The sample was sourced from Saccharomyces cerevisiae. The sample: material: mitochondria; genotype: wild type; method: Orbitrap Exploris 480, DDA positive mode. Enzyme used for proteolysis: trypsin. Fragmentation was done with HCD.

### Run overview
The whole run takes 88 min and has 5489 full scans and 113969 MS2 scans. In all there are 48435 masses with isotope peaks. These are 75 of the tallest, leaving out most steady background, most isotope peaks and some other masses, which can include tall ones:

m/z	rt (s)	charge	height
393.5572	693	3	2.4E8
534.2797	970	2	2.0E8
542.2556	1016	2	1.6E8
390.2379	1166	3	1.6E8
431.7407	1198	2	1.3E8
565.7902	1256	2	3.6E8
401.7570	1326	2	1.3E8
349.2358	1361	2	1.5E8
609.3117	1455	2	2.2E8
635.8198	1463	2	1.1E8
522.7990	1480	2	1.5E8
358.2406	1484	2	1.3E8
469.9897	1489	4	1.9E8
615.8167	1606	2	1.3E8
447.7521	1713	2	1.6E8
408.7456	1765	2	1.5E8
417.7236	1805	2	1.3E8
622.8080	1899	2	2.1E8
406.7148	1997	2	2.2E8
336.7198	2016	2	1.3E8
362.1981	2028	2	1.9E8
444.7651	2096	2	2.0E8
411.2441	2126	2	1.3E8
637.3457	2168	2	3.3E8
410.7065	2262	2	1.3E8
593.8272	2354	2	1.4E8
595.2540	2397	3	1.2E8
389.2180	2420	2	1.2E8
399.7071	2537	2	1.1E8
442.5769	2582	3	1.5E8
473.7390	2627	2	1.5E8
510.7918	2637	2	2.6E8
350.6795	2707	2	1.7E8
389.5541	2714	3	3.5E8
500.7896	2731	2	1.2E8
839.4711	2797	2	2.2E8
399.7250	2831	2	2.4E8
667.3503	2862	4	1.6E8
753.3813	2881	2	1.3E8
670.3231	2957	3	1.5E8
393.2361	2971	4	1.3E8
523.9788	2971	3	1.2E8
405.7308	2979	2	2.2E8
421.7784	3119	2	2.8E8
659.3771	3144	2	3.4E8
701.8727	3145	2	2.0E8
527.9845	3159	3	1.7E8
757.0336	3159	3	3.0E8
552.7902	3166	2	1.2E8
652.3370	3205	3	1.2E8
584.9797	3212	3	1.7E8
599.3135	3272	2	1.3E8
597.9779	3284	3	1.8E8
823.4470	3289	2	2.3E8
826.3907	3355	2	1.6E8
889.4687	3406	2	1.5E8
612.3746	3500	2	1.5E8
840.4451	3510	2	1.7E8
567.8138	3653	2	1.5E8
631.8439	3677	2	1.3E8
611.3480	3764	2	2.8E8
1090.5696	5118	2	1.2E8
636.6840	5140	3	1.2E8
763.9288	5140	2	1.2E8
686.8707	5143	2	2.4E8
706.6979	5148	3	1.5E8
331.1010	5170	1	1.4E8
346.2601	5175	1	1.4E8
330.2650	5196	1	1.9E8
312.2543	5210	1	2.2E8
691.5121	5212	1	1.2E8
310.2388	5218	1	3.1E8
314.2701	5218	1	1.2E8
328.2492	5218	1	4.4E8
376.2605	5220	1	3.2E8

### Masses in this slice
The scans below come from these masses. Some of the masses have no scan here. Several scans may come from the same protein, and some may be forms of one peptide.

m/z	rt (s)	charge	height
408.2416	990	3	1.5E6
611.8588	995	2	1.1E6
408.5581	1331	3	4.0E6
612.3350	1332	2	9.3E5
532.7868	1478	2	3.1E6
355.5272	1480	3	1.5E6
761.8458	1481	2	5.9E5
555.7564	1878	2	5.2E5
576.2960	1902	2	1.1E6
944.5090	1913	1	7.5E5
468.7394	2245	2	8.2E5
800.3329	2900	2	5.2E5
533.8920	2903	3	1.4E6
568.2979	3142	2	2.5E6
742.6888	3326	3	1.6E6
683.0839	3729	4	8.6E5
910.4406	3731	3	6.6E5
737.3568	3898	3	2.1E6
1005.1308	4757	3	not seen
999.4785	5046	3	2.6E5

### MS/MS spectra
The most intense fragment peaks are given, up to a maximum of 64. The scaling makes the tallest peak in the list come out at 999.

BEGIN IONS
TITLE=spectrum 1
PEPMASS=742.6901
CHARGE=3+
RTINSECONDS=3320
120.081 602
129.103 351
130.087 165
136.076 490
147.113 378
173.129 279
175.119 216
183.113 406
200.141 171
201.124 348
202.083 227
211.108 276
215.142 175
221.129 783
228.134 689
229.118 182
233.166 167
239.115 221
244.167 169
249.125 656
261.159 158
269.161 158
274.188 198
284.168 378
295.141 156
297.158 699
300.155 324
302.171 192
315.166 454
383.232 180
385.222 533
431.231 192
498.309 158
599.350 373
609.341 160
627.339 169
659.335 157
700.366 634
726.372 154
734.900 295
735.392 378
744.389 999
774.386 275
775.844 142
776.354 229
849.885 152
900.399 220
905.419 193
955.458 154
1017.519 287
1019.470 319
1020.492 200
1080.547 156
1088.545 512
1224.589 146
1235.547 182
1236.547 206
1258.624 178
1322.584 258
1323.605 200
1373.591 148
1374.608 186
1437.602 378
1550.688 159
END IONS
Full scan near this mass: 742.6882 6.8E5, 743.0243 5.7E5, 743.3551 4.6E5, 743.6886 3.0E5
Fragment annotation: 147.11 y1 +K; 284.17 y2 +H; 385.22 y3 +T; 498.31 y4 +I; 627.34 y5 +E; 774.39 y6 +M(ox); 905.42 y7 +M; 1019.47 y8 +N; 1235.55 y10 +SE; 1322.58 y11 +S; 1437.60 y12 +D; 1550.69 y13 +L; 775.84 y13++; 228.13 b2 +IN; 315.17 b3 +S; 129.10 y1-H2O; 130.09 y1-NH3; 609.34 y5-H2O; 211.11 b2-NH3; 297.16 b3-H2O; 659.34 b6-NH3; 200.14 a2; 302.17 internal SIT; 120.08 imm. F; 1236.55 y10 iso1
Proposed peptide: INSITFLDSSENMM(ox)EITHK
Estimated probability: 0.95
From: Methyltransferase OMS1, mitochondrial (OMS1, Q06668)

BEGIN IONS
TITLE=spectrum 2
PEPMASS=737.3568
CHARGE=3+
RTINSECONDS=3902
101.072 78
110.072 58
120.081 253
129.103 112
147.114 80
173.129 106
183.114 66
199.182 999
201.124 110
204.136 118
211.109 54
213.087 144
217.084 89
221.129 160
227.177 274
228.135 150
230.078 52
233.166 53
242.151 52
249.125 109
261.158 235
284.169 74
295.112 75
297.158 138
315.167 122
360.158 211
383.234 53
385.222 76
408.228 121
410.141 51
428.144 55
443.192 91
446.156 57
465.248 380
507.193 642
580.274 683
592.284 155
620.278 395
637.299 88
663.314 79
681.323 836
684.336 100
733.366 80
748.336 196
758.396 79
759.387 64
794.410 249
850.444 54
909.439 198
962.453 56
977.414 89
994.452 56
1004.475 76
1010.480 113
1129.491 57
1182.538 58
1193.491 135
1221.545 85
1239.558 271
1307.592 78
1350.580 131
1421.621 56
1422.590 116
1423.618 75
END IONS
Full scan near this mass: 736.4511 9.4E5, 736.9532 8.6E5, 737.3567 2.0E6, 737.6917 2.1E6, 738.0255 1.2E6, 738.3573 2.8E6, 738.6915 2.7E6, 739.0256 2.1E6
Against scan 1, this peptide measures about 16.00 Da lighter. Shared peaks include scan 1's b2, b3, y1, y2 and y3. Moved by the same mass: scan 1's y6 to 758.40, y12 to 1421.62.
Fragment annotation: 147.11 y1 +K; 284.17 y2 +H; 385.22 y3 +T; 758.40 y6 +MEI; 1421.62 y12; 228.14 b2 +IN; 315.17 b3 +S; 129.10 y1-H2O; 211.11 b2-NH3; 297.16 b3-H2O; 110.07 imm. H; 120.08 imm. F
Proposed peptide: INSITFLDSSENMMEITHK
Estimated probability: 0.90
From: Methyltransferase OMS1, mitochondrial (OMS1, Q06668)

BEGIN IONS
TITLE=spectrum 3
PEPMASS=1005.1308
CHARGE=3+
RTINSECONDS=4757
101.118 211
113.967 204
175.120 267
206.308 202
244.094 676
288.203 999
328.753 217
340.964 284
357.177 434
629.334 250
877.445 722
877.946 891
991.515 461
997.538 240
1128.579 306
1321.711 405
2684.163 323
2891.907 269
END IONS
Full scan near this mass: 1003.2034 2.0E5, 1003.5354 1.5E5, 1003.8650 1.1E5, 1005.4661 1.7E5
Fragment annotation: 175.12 y1 +R; 288.20 y2 +I; 991.52 y8; 1128.58 y9 +H; 877.45 y14++; 244.09 b2 +NE; 357.18 b3 +L; 877.95 y14++ iso1
Proposed peptide: NELEADDM(ox)EPVPLNDWHFNVDLDIR as its M+1 isotope
Estimated probability: 0.90
From: Threonine--tRNA ligase, mitochondrial (MST1, P07236)

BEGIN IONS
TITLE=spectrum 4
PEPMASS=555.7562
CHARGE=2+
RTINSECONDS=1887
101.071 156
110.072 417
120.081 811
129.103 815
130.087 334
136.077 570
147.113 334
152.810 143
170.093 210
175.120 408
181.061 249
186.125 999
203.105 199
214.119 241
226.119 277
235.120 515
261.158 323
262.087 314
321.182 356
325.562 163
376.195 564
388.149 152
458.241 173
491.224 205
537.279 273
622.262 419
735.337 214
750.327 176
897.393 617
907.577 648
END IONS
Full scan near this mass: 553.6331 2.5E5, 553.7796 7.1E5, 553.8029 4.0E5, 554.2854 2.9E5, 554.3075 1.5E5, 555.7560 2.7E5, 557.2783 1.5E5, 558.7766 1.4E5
Fragment annotation: 175.12 y1 +R; 376.20 y3 +SN; 491.22 y4 +N(deam); 622.26 y5 +M; 750.33 y6 +Q; 897.39 y7 +F; 214.12 b2 +NV; 186.13 a2; 101.07 imm. Q; 120.08 imm. F
Proposed peptide: NVFQMN(deam)SNR
Estimated probability: 0.85
Next best: NVFQMNSN(deam)R (prob. 0.10)
Positional isomers that this scan does not fully resolve.
From: Methyltransferase OMS1, mitochondrial (OMS1, Q06668)

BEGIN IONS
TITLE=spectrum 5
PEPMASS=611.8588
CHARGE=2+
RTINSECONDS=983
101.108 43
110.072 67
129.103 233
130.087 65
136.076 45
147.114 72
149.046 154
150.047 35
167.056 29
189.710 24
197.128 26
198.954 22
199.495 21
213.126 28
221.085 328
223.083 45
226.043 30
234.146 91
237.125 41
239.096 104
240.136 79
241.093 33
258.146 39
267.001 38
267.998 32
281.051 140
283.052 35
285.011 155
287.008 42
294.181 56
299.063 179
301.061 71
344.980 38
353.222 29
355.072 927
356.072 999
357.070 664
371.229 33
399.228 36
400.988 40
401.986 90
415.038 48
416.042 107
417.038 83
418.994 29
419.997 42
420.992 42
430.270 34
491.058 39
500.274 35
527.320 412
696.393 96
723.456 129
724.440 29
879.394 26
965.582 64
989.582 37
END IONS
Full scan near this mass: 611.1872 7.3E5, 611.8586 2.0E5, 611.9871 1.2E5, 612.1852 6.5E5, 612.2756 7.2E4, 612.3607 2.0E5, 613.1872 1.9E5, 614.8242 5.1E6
Fragment annotation: 147.11 y1 +K; 234.15 y2 +S; 430.27 y4 +PV; 527.32 y5 +P; 965.58 y9; 258.15 b2 +KE; 371.23 b3 +L; 500.27 b4 +E; 696.39 b6 +PV; 989.58 b9 +PPV; 129.10 y1-H2O; 130.09 y1-NH3; 240.14 b2-H2O; 353.22 b3-H2O; 101.11 a1
Proposed peptide: KELEPVPPVSK
Estimated probability: 0.99
From: Methyltransferase OMS1, mitochondrial (OMS1, Q06668)

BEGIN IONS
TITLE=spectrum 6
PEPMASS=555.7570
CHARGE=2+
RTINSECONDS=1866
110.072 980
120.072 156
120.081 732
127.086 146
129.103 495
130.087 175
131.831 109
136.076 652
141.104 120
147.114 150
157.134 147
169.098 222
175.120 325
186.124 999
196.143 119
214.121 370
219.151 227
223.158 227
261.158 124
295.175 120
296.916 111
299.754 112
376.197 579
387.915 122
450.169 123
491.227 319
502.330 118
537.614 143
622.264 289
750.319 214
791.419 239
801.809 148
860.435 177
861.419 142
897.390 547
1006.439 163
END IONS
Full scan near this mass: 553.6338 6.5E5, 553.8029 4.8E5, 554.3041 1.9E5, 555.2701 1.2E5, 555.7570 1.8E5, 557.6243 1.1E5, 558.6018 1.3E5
The same precursor as scan 4 and at about the same time. Recurring here: scan 4's b2, y1, y3, y4, y5, y6 and y7.
Fragment annotation: 175.12 y1 +R; 376.20 y3 +SN; 491.23 y4 +N(deam); 622.26 y5 +M; 750.32 y6 +Q; 897.39 y7 +F; 214.12 b2 +NV; 186.12 a2; 120.08 imm. F
Proposed peptide: NVFQMN(deam)SNR
Estimated probability: 0.95
From: Methyltransferase OMS1, mitochondrial (OMS1, Q06668)

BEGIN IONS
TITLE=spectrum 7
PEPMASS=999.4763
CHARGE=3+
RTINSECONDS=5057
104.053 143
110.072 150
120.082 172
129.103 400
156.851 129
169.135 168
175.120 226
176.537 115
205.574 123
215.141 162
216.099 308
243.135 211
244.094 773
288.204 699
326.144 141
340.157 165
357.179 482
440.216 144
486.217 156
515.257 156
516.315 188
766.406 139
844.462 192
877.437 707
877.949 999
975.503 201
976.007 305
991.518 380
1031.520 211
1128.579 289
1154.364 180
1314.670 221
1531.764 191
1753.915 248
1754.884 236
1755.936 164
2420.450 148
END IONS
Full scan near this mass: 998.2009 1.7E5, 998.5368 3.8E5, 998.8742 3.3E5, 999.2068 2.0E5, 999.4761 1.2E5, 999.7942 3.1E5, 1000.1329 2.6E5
Fragment annotation: 175.12 y1 +R; 288.20 y2 +I; 516.32 y4 +LD; 844.46 y7 +NVD; 991.52 y8 +F; 1128.58 y9 +H; 1314.67 y10 +W; 877.44 y14++; 975.50 y16++ +PV; 244.09 b2 +NE; 357.18 b3 +L; 486.22 b4 +E; 1031.52 y17-NH3++; 340.16 b3-NH3; 216.10 a2; 215.14 internal EL-CO; 243.14 internal EL; 440.22 internal PLND; 104.05 imm. M; 110.07 imm. H; 120.08 imm. F; 976.01 y16++ iso1
Proposed peptide: NELEADDMEPVPLNDWHFNVDLDIR
Estimated probability: 0.90
From: Threonine--tRNA ligase, mitochondrial (MST1, P07236)

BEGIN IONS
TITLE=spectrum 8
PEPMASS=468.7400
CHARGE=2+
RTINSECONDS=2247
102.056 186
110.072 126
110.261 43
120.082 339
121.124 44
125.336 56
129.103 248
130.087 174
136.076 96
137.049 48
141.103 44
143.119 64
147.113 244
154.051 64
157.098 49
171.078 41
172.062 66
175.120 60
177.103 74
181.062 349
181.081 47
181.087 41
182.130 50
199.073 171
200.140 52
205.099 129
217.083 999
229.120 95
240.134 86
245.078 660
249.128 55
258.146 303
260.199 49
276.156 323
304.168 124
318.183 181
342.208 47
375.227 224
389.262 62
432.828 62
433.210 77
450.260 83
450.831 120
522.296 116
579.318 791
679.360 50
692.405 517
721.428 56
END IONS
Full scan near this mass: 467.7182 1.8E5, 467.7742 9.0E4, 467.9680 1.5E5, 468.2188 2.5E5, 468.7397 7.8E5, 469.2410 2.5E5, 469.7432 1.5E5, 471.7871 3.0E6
Fragment annotation: 147.11 y1 +K; 276.16 y2 +E; 375.23 y3 +V; 522.30 y4 +F; 579.32 y5 +G; 692.41 y6 +L; 245.08 b2 +DE; 129.10 y1-H2O; 130.09 y1-NH3; 258.15 y2-H2O; 217.08 a2; 177.10 internal GF-CO; 205.10 internal GF; 229.12 internal VE; 304.17 internal GFV; 318.18 internal LGF; 433.21 internal GFVE; 102.06 imm. E; 120.08 imm. F
Proposed peptide: DELGFVEK
Estimated probability: 0.99
From: Methyltransferase OMS1, mitochondrial (OMS1, Q06668)

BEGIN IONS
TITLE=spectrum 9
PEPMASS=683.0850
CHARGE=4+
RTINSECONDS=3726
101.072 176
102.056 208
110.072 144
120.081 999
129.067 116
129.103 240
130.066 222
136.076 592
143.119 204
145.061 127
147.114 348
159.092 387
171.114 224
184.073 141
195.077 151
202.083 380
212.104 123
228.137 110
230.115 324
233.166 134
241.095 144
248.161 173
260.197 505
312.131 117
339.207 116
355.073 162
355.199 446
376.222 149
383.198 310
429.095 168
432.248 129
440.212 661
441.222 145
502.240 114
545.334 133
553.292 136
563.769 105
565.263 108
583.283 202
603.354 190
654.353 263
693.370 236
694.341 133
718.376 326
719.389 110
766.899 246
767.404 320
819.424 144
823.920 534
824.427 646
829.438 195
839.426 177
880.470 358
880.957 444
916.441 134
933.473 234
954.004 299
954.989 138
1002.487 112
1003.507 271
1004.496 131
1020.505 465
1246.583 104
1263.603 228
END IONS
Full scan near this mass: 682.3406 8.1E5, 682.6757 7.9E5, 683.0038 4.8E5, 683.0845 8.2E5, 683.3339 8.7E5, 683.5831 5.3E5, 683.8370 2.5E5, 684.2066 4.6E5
Fragment annotation: 147.11 y1 +K; 260.20 y2 +L; 432.25 y4 +GD; 545.33 y5 +I; 693.37 y12++; 766.90 y13++ +F; 823.92 y14++ +N; 880.47 y15++ +I; 954.00 y16++ +F; 202.08 b3 +GGS; 129.10 y1-H2O; 184.07 b3-H2O; 241.10 b4-H2O; 312.13 b5-H2O; 102.06 imm. E; 110.07 imm. H; 120.08 imm. F; 136.08 imm. Y; 767.40 y13++ iso1; 824.43 y14++ iso1
Proposed peptide: GGSGAESNYFINFSTRPDHFIGDLK
Estimated probability: 0.90
From: Threonine--tRNA ligase, mitochondrial (MST1, P07236)

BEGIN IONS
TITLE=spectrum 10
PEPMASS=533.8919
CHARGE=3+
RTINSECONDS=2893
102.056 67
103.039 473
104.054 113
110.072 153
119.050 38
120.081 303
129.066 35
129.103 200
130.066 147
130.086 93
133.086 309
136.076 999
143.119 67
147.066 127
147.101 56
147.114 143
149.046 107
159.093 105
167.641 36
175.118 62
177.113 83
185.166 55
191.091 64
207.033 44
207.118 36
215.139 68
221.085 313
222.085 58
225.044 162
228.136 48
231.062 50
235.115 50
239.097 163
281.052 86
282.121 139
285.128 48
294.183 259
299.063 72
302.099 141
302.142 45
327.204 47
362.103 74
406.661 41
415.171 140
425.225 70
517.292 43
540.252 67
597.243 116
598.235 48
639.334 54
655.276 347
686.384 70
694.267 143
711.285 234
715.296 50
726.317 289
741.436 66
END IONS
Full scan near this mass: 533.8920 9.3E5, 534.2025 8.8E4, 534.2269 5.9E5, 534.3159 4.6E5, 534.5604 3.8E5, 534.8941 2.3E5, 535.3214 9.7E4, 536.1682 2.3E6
Fragment annotation: 147.11 y1 +K; 294.18 y2 +F; 425.23 y3 +M; 540.25 y4 +D; 655.28 y5 +D; 726.32 y6 +A; 282.12 b3 +SGH; 597.24 b5 +WE; 711.29 b6 +N; 129.10 y1-H2O; 130.09 y1-NH3; 694.27 b6-NH3; 231.06 internal DD; 302.10 internal ADD; 362.10 internal DDM; 102.06 imm. E; 104.05 imm. M; 110.07 imm. H; 120.08 imm. F; 136.08 imm. Y; 159.09 imm. W
Proposed peptide: SGHWENYADDMFK
Estimated probability: 0.99
From: Threonine--tRNA ligase, mitochondrial (MST1, P07236)

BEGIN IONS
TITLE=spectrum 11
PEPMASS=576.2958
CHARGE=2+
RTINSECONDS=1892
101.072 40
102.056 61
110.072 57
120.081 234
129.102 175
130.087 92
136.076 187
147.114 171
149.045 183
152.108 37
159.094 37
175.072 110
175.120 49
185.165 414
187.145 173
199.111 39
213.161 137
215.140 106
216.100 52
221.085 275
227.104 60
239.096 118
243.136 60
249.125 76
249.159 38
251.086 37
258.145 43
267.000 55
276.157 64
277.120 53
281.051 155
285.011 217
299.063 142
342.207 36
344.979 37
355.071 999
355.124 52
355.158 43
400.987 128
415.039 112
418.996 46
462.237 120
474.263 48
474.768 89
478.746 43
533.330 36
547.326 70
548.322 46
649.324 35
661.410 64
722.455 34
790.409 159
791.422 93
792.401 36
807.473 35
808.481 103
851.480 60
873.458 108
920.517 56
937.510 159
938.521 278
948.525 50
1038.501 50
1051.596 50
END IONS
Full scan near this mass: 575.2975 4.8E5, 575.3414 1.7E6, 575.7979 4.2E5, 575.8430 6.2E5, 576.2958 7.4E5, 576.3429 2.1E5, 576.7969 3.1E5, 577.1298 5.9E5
Fragment annotation: 147.11 y1 +K; 276.16 y2 +E; 462.24 y3 +W; 790.41 y6 +SQI; 1038.50 y8 +TM(ox); 215.14 b2 +LT; 129.10 y1-H2O; 130.09 y1-NH3; 258.15 y2-H2O; 873.46 y7-CH4SO; 187.15 a2; 101.07 imm. Q; 102.06 imm. E; 159.09 imm. W
Proposed peptide: LTM(ox)SQIWEK
Estimated probability: 0.90
From: Threonine--tRNA ligase, mitochondrial (MST1, P07236)

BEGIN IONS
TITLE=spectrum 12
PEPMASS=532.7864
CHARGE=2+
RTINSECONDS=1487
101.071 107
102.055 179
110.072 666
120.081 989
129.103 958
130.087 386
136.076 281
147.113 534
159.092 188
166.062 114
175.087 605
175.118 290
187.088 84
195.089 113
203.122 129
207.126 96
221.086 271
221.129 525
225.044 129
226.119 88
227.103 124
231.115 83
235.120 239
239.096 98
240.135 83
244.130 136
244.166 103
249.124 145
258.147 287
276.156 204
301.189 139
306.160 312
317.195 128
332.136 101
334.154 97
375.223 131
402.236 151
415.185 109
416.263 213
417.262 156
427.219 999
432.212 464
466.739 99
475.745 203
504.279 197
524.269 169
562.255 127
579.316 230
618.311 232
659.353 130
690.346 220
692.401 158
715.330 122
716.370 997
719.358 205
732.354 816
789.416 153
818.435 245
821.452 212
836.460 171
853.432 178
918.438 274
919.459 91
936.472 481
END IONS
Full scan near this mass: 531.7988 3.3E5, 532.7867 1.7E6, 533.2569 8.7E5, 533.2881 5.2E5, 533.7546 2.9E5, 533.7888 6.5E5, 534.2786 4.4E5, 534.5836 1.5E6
Compared with scan 8, this peptide measures about 128.09 Da heavier. Shared peaks include scan 8's y1, y2, y3, y5 and y6.
Fragment annotation: 147.11 y1 +K; 276.16 y2 +E; 375.22 y3 +V; 579.32 y5 +GF; 692.40 y6 +L; 821.45 y7 +E; 936.47 y8 +D; 244.13 b2 +KD; 690.35 b6; 789.42 b7 +V; 129.10 y1-H2O; 130.09 y1-NH3; 258.15 y2-H2O; 504.28 y4-H2O; 226.12 b2-H2O; 227.10 b2-NH3; 235.12 b4-NH3++; 524.27 p-NH3++; 415.19 internal DELG; 102.06 imm. E; 120.08 imm. F
Proposed peptide: KDELGFVEK
Estimated probability: 0.99
From: Methyltransferase OMS1, mitochondrial (OMS1, Q06668)
Likely also present: FWNSETGPK/2 at m/z 533.26, with 244.17 y2; 301.19 y3; 334.15 b2; 402.24 y4; 618.31 y6; 732.35 y7; 918.44 y8

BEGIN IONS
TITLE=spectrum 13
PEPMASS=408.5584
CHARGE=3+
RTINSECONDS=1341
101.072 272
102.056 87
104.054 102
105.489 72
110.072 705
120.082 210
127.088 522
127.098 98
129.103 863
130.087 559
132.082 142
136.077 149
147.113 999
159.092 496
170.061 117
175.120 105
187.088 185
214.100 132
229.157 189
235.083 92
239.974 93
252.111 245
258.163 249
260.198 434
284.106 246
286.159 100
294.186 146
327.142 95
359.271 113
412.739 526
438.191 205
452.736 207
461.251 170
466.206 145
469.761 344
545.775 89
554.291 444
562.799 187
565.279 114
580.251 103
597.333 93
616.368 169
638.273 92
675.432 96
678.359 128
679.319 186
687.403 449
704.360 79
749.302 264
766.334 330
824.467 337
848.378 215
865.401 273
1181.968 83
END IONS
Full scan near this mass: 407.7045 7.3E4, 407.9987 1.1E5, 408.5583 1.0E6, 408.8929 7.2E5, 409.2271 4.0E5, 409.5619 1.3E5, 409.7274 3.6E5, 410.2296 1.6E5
Fragment annotation: 147.11 y1 +K; 260.20 y2 +L; 359.27 y3 +V; 616.37 y5 +EQ; 687.40 y6 +A; 824.47 y7 +H; 412.74 y7++; 469.76 y8++ +N; 562.80 y9++ +W; 286.16 b2 +VW; 865.40 b7; 129.10 y1-H2O; 130.09 y1-NH3; 461.25 y8-NH3++; 554.29 y9-NH3++; 848.38 b7-NH3; 258.16 a2; 252.11 internal NH; 438.19 internal WNH; 466.21 internal HAEQ; 101.07 imm. Q; 102.06 imm. E; 110.07 imm. H; 159.09 imm. W
Proposed peptide: VWNHAEQVLK
Estimated probability: 0.99
From: Threonine--tRNA ligase, mitochondrial (MST1, P07236)

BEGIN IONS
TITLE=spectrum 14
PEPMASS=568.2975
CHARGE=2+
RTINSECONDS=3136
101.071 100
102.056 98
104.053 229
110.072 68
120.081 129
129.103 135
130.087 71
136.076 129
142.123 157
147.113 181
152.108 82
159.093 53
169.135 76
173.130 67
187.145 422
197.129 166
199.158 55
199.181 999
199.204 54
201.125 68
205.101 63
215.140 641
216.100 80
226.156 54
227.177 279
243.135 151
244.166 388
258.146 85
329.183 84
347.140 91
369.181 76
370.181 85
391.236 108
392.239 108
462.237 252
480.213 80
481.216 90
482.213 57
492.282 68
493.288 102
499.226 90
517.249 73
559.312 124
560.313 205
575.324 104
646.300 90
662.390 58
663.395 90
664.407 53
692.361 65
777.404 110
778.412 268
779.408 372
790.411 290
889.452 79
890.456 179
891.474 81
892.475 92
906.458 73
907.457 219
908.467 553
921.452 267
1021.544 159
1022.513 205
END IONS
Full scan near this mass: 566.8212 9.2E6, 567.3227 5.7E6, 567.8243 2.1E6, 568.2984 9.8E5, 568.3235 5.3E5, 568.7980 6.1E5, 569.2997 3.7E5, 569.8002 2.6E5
Relative to scan 11, this peptide measures about 16.00 Da lighter. Recurring here: scan 11's b2, y1, y3 and y6. Shifted by that mass: that scan's y8 to 1022.51.
Fragment annotation: 147.11 y1 +K; 462.24 y3 +WE; 575.32 y4 +I; 790.41 y6 +SQ; 921.45 y7 +M; 1022.51 y8 +T; 215.14 b2 +LT; 129.10 y1-H2O; 130.09 y1-NH3; 258.15 y2-H2O; 197.13 b2-H2O; 187.15 a2; 329.18 internal SQI; 347.14 internal MSQ; 101.07 imm. Q; 102.06 imm. E; 104.05 imm. M; 159.09 imm. W
Proposed peptide: LTMSQIWEK
Estimated probability: 0.99
From: Threonine--tRNA ligase, mitochondrial (MST1, P07236)

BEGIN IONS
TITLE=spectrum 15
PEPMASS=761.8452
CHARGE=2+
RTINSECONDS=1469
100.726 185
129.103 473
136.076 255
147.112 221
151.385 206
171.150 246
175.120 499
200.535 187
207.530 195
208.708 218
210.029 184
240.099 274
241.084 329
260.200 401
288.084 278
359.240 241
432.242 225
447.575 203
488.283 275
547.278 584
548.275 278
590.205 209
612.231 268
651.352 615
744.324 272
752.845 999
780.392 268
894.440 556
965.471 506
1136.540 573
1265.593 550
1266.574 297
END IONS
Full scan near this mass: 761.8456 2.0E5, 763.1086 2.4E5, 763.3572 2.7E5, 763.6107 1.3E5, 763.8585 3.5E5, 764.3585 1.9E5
Fragment annotation: 175.12 y1 +R; 359.24 y3 +AL; 488.28 y4 +E; 651.35 y5 +Y; 780.39 y6 +E; 894.44 y7 +N; 965.47 y8 +A; 1136.54 y10 +GN; 1265.59 y11 +E; 240.10 b2-H2O; 241.08 b2-NH3; 612.23 b6-NH3; 752.85 p-H2O++; 136.08 imm. Y
Proposed peptide: QEEGNANEYEALR
Estimated probability: 0.99
From: Methyltransferase OMS1, mitochondrial (OMS1, Q06668)

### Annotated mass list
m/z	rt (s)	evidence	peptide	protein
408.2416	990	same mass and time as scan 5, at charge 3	KELEPVPPVSK	OMS1
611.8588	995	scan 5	KELEPVPPVSK	OMS1
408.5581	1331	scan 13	VWNHAEQVLK	MST1
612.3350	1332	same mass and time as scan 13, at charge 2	VWNHAEQVLK	MST1
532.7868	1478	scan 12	KDELGFVEK	OMS1
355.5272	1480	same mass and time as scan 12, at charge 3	KDELGFVEK	OMS1
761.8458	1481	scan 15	QEEGNANEYEALR	OMS1
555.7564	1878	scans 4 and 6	NVFQMN(deam)SNR	OMS1
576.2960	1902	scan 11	LTM(ox)SQIWEK	MST1
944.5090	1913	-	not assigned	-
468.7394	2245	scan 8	DELGFVEK	OMS1
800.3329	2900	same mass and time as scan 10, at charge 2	SGHWENYADDMFK	MST1
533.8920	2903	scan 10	SGHWENYADDMFK	MST1
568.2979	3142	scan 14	LTMSQIWEK	MST1
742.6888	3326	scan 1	INSITFLDSSENMM(ox)EITHK	OMS1
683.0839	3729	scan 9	GGSGAESNYFINFSTRPDHFIGDLK	MST1
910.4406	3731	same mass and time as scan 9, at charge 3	GGSGAESNYFINFSTRPDHFIGDLK	MST1
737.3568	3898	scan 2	INSITFLDSSENMMEITHK	OMS1
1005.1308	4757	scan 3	NELEADDM(ox)EPVPLNDWHFNVDLDIR as its M+1 isotope	MST1
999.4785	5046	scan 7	NELEADDMEPVPLNDWHFNVDLDIR	MST1

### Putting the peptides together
- Scans 1, 2, 4, 5, 6, 8, 12 and 15: 6 peptides of Methyltransferase OMS1, mitochondrial (OMS1, Q06668). These scans cover residues 55-63, 141-153, 264-282, 429-437 and 460-470 of its 471 residues.
- Scans 3, 7, 9, 10, 11, 13 and 14: 5 peptides of Threonine--tRNA ligase, mitochondrial (MST1, P07236). These scans cover residues 103-115, 216-250, 375-399 and 445-453 of its 462 residues.